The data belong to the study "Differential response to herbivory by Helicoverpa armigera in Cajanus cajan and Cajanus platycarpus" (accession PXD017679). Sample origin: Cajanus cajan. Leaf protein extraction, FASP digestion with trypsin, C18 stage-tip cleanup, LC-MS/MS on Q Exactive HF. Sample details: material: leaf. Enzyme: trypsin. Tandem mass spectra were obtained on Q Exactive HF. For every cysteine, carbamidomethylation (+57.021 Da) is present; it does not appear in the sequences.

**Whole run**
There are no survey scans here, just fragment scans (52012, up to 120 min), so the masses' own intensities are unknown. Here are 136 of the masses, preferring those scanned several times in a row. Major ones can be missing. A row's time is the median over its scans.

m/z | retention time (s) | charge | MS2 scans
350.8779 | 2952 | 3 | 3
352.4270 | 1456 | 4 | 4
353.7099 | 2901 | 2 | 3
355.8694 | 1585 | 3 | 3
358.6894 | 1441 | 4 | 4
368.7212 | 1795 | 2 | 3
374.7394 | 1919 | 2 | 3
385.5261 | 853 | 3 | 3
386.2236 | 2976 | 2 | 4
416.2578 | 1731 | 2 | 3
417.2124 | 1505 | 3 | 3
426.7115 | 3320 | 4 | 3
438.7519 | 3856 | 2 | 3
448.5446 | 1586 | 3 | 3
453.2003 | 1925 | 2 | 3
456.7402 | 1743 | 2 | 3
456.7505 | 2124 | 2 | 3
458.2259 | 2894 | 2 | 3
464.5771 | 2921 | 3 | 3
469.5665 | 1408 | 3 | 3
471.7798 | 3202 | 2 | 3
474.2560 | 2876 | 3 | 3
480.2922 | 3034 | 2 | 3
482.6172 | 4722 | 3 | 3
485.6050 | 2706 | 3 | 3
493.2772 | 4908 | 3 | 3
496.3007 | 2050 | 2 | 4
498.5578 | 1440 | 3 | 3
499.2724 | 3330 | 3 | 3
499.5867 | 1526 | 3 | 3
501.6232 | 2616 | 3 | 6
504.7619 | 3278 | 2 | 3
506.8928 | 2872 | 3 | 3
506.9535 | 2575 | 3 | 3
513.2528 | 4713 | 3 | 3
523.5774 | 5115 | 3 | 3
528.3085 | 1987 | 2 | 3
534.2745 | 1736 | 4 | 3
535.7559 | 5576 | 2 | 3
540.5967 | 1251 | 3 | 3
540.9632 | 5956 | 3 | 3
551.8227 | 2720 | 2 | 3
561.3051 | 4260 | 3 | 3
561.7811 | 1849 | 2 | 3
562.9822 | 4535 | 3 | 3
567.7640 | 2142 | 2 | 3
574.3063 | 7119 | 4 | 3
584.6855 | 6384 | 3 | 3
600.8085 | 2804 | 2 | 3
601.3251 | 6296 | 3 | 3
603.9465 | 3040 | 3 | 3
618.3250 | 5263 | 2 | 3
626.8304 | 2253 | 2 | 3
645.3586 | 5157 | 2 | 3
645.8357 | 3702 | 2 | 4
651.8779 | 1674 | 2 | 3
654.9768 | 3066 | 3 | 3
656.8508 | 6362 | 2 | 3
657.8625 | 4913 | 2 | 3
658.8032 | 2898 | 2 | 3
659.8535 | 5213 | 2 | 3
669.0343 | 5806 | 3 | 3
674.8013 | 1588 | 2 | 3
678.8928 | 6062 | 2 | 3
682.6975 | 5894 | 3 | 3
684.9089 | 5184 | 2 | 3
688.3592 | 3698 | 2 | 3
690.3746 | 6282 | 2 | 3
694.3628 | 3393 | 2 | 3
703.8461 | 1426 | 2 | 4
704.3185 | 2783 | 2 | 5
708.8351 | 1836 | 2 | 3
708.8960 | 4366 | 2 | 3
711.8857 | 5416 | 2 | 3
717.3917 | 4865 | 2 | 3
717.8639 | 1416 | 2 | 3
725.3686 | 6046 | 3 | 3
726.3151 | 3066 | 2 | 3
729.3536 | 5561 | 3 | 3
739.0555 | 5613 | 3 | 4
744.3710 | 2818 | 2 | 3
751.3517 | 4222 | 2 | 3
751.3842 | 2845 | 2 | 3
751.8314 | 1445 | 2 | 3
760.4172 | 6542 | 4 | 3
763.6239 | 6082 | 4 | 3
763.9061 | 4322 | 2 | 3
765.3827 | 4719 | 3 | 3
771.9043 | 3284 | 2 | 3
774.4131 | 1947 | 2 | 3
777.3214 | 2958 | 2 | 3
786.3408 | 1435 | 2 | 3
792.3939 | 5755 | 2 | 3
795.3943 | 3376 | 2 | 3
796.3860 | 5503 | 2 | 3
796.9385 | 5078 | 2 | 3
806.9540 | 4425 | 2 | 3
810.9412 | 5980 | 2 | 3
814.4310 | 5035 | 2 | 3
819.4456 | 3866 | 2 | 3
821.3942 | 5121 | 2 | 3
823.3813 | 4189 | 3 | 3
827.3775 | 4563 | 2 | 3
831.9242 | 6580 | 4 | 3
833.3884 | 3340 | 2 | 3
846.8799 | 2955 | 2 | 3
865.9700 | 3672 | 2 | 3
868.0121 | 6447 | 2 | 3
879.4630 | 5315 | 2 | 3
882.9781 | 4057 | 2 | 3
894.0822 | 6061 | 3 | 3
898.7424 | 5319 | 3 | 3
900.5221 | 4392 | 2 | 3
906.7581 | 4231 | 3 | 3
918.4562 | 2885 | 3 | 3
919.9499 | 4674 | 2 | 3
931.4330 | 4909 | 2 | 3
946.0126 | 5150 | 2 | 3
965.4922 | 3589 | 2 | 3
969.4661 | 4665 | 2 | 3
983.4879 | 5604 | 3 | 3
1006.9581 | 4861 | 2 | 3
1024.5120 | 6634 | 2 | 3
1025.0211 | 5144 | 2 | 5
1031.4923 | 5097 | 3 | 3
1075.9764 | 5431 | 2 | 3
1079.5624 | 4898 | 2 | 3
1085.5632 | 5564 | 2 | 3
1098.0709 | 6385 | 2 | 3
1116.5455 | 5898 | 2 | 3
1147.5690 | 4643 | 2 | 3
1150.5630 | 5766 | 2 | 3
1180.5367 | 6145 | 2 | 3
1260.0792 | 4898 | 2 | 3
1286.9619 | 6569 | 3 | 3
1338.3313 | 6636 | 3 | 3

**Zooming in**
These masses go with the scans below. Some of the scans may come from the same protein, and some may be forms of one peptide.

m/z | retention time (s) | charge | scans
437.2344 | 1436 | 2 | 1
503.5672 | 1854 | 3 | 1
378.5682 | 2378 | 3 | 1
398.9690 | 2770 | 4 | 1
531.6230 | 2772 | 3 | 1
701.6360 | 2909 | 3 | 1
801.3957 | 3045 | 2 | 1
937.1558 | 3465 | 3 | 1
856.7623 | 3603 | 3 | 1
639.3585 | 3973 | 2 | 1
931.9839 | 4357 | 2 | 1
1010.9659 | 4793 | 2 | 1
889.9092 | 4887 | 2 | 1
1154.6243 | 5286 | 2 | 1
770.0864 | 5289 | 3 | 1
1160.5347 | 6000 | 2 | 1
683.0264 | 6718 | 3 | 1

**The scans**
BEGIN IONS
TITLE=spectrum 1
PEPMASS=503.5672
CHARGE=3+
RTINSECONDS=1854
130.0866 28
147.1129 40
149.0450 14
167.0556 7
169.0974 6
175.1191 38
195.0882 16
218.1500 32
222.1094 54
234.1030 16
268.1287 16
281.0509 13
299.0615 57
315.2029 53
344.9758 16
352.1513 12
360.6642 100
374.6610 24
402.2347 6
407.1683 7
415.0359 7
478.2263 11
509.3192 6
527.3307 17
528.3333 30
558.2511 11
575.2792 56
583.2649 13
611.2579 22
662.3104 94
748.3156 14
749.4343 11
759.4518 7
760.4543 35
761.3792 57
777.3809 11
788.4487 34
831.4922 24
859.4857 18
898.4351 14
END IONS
Peptide candidates:
1. HGETWHVSPSSER (secure, 99%)
Peak identities: y6 = 662.31, y7 = 761.38, y5 = 575.28, y1 = 175.12, b6++ = 374.66, b5 = 611.26, b2 = 195.09, b6 = 748.32, y8 = 898.44, a5 = 583.26, y4 = 478.23, y5-NH3 = 558.25, b4-H2O = 407.17

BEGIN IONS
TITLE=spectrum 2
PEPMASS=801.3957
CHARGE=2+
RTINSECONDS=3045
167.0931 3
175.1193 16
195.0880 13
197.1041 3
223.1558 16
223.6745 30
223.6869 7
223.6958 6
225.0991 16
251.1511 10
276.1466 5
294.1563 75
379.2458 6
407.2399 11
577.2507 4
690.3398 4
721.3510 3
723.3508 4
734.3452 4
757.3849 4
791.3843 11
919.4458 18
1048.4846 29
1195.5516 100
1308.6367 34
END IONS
Peptide candidates:
1. VGHIFEQTLQNCR (secure, 99%)
Peak identities: y9 = 1195.55, b3 = 294.16, y10 = 1308.64, y8 = 1048.48, y7 = 919.45, internal HI-CO = 223.16, y1 = 175.12, internal GH = 195.09, b4 = 407.24, y6 = 791.38, internal HI = 251.15, a4 = 379.25, b3-H2O = 276.15, y11++ = 723.35, y4 = 577.25, y5 = 690.34, internal GH-CO = 167.09

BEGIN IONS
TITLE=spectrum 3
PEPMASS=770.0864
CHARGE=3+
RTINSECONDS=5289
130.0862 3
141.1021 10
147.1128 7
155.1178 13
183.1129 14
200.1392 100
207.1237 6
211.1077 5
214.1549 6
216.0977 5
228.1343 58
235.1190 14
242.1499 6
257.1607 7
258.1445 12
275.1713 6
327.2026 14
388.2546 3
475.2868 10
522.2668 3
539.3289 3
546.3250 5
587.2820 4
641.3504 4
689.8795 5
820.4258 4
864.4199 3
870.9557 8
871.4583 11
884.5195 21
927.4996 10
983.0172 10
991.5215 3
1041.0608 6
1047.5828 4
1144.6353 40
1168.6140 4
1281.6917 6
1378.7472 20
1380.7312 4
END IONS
Peptide candidates:
1. NIVQITNFPHPYPQLASLQK (secure, 99%)
Peak identities: a2 = 200.14, b2 = 228.13, y10 = 1144.64, y8 = 884.52, y12 = 1378.75, internal PH = 235.12, b3 = 327.20, y2-NH3 = 258.14, y15++ M+1 = 871.46, y4 = 475.29, y17-NH3++ = 983.02, y16++ = 927.50, y15++ = 870.96, y2-H2O = 257.16, y1 = 147.11, internal QI = 242.15, internal PH-CO = 207.12, internal QI-CO = 214.15, y11 = 1281.69, y2 = 275.17, y18++ = 1041.06, internal TN = 216.10, y12++ = 689.88, y5 = 546.33, b2-NH3 = 211.11, y14++ = 820.43, y11++ = 641.35, y9 = 1047.58, y17++ = 991.52, y3 = 388.25, y1-NH3 = 130.09

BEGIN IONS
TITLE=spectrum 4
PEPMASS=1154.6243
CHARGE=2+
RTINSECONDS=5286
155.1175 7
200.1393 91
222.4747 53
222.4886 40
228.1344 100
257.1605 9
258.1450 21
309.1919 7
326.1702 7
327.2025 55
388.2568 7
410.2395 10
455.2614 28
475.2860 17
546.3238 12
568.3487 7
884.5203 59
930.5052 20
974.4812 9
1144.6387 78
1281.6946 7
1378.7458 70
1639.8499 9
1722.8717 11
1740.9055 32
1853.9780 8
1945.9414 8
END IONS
The same neutral mass as scan 3, at another charge and at about the same time. The peaks in common include scan 3's b3, y3, y4, y5, y8, y10, y11 and y12.
Peptide candidates:
1. NIVQITNFPHPYPQLASLQK (secure, 99%)
Peak identities: b2 = 228.13, a2 = 200.14, y10 = 1144.64, y12 = 1378.75, y8 = 884.52, b3 = 327.20, y15 = 1740.91, b4 = 455.26, y2-NH3 = 258.15, b8 = 930.51, y4 = 475.29, y5 = 546.32, internal PQLA = 410.24, y14 = 1639.85, y2-H2O = 257.16, y16 = 1853.98, y11 = 1281.69, b5 = 568.35, y3 = 388.26, b3-H2O = 309.19

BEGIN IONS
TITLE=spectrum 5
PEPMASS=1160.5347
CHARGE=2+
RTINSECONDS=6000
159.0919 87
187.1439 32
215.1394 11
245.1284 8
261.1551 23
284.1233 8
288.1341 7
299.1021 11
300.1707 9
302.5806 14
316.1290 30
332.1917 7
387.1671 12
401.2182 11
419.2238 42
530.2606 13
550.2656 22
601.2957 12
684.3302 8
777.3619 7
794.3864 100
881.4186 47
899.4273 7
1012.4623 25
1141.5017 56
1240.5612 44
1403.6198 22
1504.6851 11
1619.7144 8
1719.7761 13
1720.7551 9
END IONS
Peptide candidates:
1. TLWEATNTYVEMSPFMSANK (secure, 99%)
Peak identities: y7 = 794.39, Imm-W = 159.09, y10 = 1141.50, y8 = 881.42, y11 = 1240.56, y4 = 419.22, a2 = 187.14, internal WE = 316.13, y9 = 1012.46, y2 = 261.16, y5 = 550.27, y12 = 1403.62, b4 = 530.26, y15 = 1719.78, internal WEA = 387.17, b5 = 601.30, b2 = 215.14, b3 = 401.22, y13 = 1504.69, internal LW = 300.17, b6-H2O = 684.33, internal PF = 245.13, y3 = 332.19, b8-H2O = 899.43, internal WE-CO = 288.13, y7-NH3 = 777.36

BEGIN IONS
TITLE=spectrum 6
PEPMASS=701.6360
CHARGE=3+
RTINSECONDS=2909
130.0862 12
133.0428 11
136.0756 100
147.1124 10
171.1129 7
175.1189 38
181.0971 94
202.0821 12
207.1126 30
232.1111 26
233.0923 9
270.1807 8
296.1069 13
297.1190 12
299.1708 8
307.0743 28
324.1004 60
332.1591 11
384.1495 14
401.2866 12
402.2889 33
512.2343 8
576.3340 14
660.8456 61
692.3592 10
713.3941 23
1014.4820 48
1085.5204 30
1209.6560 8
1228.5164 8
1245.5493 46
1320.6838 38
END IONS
Peptide candidates:
1. YCVSNSFCAGEDHATGTVK (probable, 90%)
Peak identities: Imm-Y = 136.08, b2 = 324.10, y10 = 1014.48, y12 = 1245.55, y11 = 1085.52, y7 = 713.39, y6 = 576.33, a2 = 296.11, y1-NH3 = 130.09, internal SN = 202.08, Imm-C(cam) = 133.04, y1 = 147.11, y12-NH3 = 1228.52

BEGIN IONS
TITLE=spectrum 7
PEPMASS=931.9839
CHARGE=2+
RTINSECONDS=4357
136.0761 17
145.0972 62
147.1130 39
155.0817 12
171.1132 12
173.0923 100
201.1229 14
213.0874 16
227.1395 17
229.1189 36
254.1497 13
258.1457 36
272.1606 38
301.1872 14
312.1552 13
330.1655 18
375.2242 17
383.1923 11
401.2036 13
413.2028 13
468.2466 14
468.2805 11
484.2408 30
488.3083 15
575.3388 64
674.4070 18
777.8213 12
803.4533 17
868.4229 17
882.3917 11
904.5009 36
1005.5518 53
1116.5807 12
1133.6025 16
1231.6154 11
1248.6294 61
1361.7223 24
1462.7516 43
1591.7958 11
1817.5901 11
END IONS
Peptide candidates: unidentified

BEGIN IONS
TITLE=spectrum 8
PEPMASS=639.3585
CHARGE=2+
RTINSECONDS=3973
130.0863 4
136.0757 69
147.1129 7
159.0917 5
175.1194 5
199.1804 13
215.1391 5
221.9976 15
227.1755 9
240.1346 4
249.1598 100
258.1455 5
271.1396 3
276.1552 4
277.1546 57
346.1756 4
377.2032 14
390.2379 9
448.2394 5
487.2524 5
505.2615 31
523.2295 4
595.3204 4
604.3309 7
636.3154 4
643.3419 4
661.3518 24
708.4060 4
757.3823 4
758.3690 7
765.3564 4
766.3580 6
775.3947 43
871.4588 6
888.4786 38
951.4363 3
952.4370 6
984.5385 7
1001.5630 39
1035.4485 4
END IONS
Peptide candidates:
1. YIILNGVGATEK (secure, 99%)
Peak identities: a2 = 249.16, Imm-Y = 136.08, b2 = 277.15, y8 = 775.39, y10 = 1001.56, y9 = 888.48, y5 = 505.26, y7 = 661.35, y3 = 377.20, internal II-CO = 199.18, b3 = 390.24, internal II = 227.18, y1 = 147.11, y8-NH3 = 758.37, y6 = 604.33, y9-NH3 = 871.46, y5-H2O = 487.25, y4 = 448.24, y2-H2O = 258.15, y2 = 276.16, y7-H2O = 643.34, y8-H2O = 757.38, y1-NH3 = 130.09, internal NGV = 271.14

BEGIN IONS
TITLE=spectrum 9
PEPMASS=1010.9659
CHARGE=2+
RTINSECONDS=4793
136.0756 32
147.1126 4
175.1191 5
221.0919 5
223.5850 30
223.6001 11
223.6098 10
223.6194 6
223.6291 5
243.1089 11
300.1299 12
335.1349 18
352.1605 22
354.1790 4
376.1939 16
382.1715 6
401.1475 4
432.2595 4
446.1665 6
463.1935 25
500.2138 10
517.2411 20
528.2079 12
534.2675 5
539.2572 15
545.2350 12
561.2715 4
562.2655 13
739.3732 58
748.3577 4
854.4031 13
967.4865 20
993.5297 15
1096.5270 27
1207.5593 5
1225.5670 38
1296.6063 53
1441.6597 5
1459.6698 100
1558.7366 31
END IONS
Peptide candidates: no peptide assigned

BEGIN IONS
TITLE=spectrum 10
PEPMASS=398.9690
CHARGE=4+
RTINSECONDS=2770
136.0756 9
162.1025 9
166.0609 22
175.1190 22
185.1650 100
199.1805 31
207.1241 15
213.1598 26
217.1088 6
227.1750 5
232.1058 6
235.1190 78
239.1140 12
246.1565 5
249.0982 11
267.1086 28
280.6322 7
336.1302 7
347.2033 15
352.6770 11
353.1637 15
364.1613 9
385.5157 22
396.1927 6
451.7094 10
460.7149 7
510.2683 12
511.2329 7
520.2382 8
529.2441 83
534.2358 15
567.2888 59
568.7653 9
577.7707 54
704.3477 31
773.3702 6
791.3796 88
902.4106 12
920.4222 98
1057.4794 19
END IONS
Peptide candidates:
1. LVILPHESHGYTAR (secure, 99%)
Peak identities: a2 = 185.17, y8 = 920.42, y7 = 791.38, y9++ = 529.24, internal PH = 235.12, y5 = 567.29, y10++ = 577.77, internal IL-CO = 199.18, y6 = 704.35, internal HE = 267.11, b2 = 213.16, y1 = 175.12, y10+++ = 385.52, y9 = 1057.48, internal PH-CO = 207.12, y3 = 347.20, y9+++ = 353.16, y4 = 510.27, y8-H2O = 902.41, internal HE-CO = 239.11, y6++ = 352.68, internal HE-H2O = 249.10, y8-H2O++ = 451.71, y10-H2O++ = 568.77, Imm-Y = 136.08, internal PHE = 364.16, y9-H2O++ = 520.24, y8++ = 460.71, y7-H2O = 773.37, y7++ = 396.19, y2 = 246.16, internal IL = 227.18

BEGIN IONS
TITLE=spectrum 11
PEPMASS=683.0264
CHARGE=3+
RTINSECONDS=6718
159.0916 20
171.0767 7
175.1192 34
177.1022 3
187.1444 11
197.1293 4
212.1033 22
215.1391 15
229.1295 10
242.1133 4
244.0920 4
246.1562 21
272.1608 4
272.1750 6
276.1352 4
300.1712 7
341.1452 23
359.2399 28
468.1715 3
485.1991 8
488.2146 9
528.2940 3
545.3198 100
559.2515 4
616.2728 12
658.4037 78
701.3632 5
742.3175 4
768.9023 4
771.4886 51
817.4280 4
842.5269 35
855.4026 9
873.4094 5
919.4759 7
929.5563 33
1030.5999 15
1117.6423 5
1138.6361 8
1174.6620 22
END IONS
Peptide candidates:
1. GSPNEFAGIGSTSALLWLAR (secure, 99%)
Peak identities: y4 = 545.32, y5 = 658.40, y6 = 771.49, y7 = 842.53, y1 = 175.12, y8 = 929.56, y3 = 359.24, internal PNE = 341.15, y11 = 1174.66, internal PN = 212.10, y2 = 246.16, Imm-W = 159.09, y9 = 1030.60, internal PNEFAG = 616.27, y2-NH3 = 229.13, internal PNEF = 488.21, b9-H2O = 855.40, b5 = 485.20, internal LW = 300.17, internal LW-CO = 272.18, y10 = 1117.64, b9 = 873.41, internal NE = 244.09, internal SAL = 272.16, b8-H2O = 742.32, internal FAG = 276.14, internal PNEFA = 559.25, b3 = 242.11, y4-NH3 = 528.29, b5-NH3 = 468.17

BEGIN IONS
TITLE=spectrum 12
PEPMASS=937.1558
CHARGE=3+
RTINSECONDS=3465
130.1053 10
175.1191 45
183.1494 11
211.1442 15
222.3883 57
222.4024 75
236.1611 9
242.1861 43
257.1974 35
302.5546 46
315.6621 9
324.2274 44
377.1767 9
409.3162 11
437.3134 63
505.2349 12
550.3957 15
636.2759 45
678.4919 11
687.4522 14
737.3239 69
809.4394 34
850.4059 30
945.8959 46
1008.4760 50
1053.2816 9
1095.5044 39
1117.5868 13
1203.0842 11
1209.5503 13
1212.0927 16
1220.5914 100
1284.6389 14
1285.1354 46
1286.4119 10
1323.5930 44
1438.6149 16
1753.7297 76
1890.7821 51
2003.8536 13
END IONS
Peptide candidates:
1. IKKPILLIHGEEDNNSGTLTMQSDR (secure, 99%)
Peak identities: y22++ = 1220.59, y16 = 1753.73, y6 = 737.32, internal PILL = 437.31, y17 = 1890.78, y9 = 1008.48, y17++ = 945.90, y1 = 175.12, y5 = 636.28, y12 = 1323.59, internal PIL = 324.23, b2 = 242.19, y10 = 1095.50, internal KK = 257.20, y7 = 850.41, y13 = 1438.61, internal PI = 211.14, internal PILLI = 550.40, y23++ = 1284.64, internal PILLIH = 687.45, y11 = 1209.55, y18 = 2003.85, y4 = 505.23, internal PI-CO = 183.15, y3 = 377.18

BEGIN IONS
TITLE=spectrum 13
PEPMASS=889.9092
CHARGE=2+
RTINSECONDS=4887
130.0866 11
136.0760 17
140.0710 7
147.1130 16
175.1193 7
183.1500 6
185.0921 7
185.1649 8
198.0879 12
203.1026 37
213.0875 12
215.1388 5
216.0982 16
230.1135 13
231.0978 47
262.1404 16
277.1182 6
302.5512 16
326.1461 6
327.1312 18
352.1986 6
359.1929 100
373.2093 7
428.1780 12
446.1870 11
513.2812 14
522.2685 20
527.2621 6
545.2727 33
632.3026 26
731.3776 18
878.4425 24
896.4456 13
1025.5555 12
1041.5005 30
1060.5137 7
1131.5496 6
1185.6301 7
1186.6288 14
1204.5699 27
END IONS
Peptide candidates:
1. TENTQYYFVSWPDK at M+1 (secure, 99%)
Peak identities: y3 = 359.19, b2 = 231.10, a2 = 203.10, y4 = 545.27, y8 = 1041.50, y9 = 1204.57, y5 = 632.30, y7 = 878.44, b3-H2O = 327.13, y6 = 731.38, Imm-Y = 136.08, y2 = 262.14, y1 = 147.11, internal NT = 216.10, internal TQ = 230.11, internal NT-H2O = 198.09, b4-H2O = 428.18, b2-H2O = 213.09, y1-NH3 = 130.09, b4 = 446.19, y4-H2O = 527.26

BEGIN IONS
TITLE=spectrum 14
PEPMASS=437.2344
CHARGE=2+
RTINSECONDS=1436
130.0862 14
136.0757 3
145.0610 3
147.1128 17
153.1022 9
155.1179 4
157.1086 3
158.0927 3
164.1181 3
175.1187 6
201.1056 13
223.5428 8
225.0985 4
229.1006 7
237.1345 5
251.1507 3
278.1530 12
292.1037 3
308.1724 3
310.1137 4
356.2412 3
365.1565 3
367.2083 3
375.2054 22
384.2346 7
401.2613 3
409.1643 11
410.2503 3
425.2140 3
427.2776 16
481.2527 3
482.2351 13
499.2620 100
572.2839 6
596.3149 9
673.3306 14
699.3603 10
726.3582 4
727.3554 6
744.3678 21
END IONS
Peptide candidates:
1. RGVADPMK (secure, 99%)
Peak identities: b5 = 499.26, y3 = 375.21, y1 = 147.11, y1-NH3 = 130.09, internal PM-CO = 201.11, b5-NH3 = 482.24, y2 = 278.15, a7 = 699.36, b6 = 596.31, internal PM = 229.10, b4 = 384.23, b7 = 727.36, b5-H2O = 481.25, b4-NH3 = 367.21, a4 = 356.24

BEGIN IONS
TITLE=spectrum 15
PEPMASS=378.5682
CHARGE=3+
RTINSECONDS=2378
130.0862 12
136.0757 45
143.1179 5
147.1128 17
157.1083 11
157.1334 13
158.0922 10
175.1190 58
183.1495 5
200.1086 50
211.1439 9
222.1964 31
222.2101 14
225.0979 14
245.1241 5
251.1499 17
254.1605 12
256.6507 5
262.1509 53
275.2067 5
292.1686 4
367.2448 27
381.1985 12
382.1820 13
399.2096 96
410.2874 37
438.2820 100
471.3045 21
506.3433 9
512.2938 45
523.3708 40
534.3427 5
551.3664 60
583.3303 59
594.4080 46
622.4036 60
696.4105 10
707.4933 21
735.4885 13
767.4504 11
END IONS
Peptide candidates:
1. RPLALALHSR (secure, 99%)
Peak identities: b4 = 438.28, y3 = 399.21, b5 = 551.37, b6 = 622.40, y5 = 583.33, y1 = 175.12, y2 = 262.15, y3++ = 200.11, a6 = 594.41, y4 = 512.29, a5 = 523.37, a4 = 410.29, b3 = 367.24, a7 = 707.49, internal LH = 251.15, internal HS = 225.10, b7 = 735.49, y3-NH3 = 382.18, y3-H2O = 381.20, b2 = 254.16, y7 = 767.45, y1-H2O = 157.11, y1-NH3 = 158.09, y6 = 696.41, internal PL = 211.14, y2-NH3 = 245.12, y4++ = 256.65, b5-NH3 = 534.34, internal PL-CO = 183.15, y5++ = 292.17

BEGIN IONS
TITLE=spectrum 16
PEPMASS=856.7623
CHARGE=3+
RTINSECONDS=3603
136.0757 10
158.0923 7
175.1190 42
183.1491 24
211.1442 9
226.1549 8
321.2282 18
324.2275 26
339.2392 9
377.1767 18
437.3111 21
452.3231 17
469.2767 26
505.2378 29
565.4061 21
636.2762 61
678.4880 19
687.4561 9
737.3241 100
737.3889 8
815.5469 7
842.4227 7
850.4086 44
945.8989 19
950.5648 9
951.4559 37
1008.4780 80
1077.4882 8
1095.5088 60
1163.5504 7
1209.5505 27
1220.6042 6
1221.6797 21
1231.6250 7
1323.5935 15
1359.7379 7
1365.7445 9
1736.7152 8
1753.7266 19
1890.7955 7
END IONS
Against scan 12, this peptide measures about 241.18 Da lighter. Recurring here: scan 12's y7, y9, y10, y11, y12, y16, y17 and y17++.
Peptide candidates:
1. KPILLIHGEEDNNSGTLTMQSDR (secure, 99%)
Peak identities: y6 = 737.32, y9 = 1008.48, y5 = 636.28, y10 = 1095.51, y7 = 850.41, y1 = 175.12, y8 = 951.46, y4 = 505.24, y11 = 1209.55, internal PIL = 324.23, internal PI-CO = 183.15, b5 = 565.41, internal PILL = 437.31, y16 = 1753.73, b6 = 678.49, y17++ = 945.90, b3-H2O = 321.23, y3 = 377.18, b4 = 452.32, y12 = 1323.59, internal PI = 211.14, b3 = 339.24, internal PILLIH = 687.46, b13++ = 737.39, y16-NH3 = 1736.72, b2 = 226.15, b7 = 815.55, y21-NH3++ = 1163.55, y1-NH3 = 158.09, b12 = 1359.74, y17 = 1890.80
Likely interfering peptide: NAYGSPSSPLLSAPPQK (2+, m/z 857.44): y4 = 469.28, y9 = 950.56, y12 = 1221.68, y14 = 1365.74

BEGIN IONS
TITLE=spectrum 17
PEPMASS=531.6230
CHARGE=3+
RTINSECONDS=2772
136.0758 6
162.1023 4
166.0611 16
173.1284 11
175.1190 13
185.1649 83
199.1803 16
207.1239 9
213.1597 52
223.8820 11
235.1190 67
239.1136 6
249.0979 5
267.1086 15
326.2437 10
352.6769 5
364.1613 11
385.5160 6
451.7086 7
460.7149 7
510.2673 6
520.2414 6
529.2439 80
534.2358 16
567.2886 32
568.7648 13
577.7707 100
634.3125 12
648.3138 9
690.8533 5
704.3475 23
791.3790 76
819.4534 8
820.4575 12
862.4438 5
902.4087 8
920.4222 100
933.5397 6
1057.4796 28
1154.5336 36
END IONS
The same neutral mass as scan 10, at another charge and at about the same time. The peaks in common include scan 10's y6, y6++, y7, y8, y8++, y9, y9++ and y10++.
Peptide candidates:
1. LVILPHESHGYTAR (secure, 99%)
Peak identities: y10++ = 577.77, y8 = 920.42, a2 = 185.16, y9++ = 529.24, y7 = 791.38, internal PH = 235.12, b2 = 213.16, y10 = 1154.53, y5 = 567.29, y9 = 1057.48, y6 = 704.35, internal HE = 267.11, y10-H2O++ = 568.76, y1 = 175.12, y11++ = 634.31, internal PHE = 364.16, b3 = 326.24, internal PH-CO = 207.12, y8-H2O = 902.41, y8++ = 460.71, y8-H2O++ = 451.71, y9-H2O++ = 520.24, y4 = 510.27, Imm-Y = 136.08, internal HE-CO = 239.11, internal HE-H2O = 249.10, y6++ = 352.68, y12++ = 690.85

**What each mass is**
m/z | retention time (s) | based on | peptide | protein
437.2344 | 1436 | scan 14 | RGVADPMK | Probable glutamyl endopeptidase, chloroplastic (A0A151RYR0)
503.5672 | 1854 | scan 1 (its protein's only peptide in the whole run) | HGETWHVSPSSER | Inactive purple acid phosphatase-like protein (A0A151TCQ5) (rests on one peptide)
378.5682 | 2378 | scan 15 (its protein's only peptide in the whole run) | RPLALALHSR | serine O-acetyltransferase (A0A151SNH7) (rests on one peptide)
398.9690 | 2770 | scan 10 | LVILPHESHGYTAR | Probable glutamyl endopeptidase, chloroplastic (A0A151RYR0)
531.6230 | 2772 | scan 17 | LVILPHESHGYTAR | Probable glutamyl endopeptidase, chloroplastic (A0A151RYR0)
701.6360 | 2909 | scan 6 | YCVSNSFCAGEDHATGTVK | Probable glutamyl endopeptidase, chloroplastic (A0A151RYR0)
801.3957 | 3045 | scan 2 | VGHIFEQTLQNCR | GATA
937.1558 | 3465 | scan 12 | IKKPILLIHGEEDNNSGTLTMQSDR | Probable glutamyl endopeptidase, chloroplastic (A0A151RYR0)
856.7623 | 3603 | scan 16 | KPILLIHGEEDNNSGTLTMQSDR | Probable glutamyl endopeptidase, chloroplastic (A0A151RYR0)
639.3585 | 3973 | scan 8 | YIILNGVGATEK | Probable glutamyl endopeptidase, chloroplastic (A0A151RYR0)
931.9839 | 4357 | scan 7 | unknown | -
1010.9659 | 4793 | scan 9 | unknown | -
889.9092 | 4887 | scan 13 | TENTQYYFVSWPDK at M+1 | Probable glutamyl endopeptidase, chloroplastic (A0A151RYR0)
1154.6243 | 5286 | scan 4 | NIVQITNFPHPYPQLASLQK | Probable glutamyl endopeptidase, chloroplastic (A0A151RYR0)
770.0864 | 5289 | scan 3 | NIVQITNFPHPYPQLASLQK | Probable glutamyl endopeptidase, chloroplastic (A0A151RYR0)
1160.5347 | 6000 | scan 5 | TLWEATNTYVEMSPFMSANK | Probable glutamyl endopeptidase, chloroplastic (A0A151RYR0)
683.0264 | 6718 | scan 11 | GSPNEFAGIGSTSALLWLAR | Probable glutamyl endopeptidase, chloroplastic (A0A151RYR0)

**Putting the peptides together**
- Scans 3, 4, 5, 6, 8, 10, 11, 12, 13, 14, 16 and 17: 10 peptides of Probable glutamyl endopeptidase, chloroplastic (KK1_030772, A0A151RYR0). These scans cover residues 533-544, 602-635, 688-707, 749-756, 805-849, 863-876 and 893-911 of its 953 residues.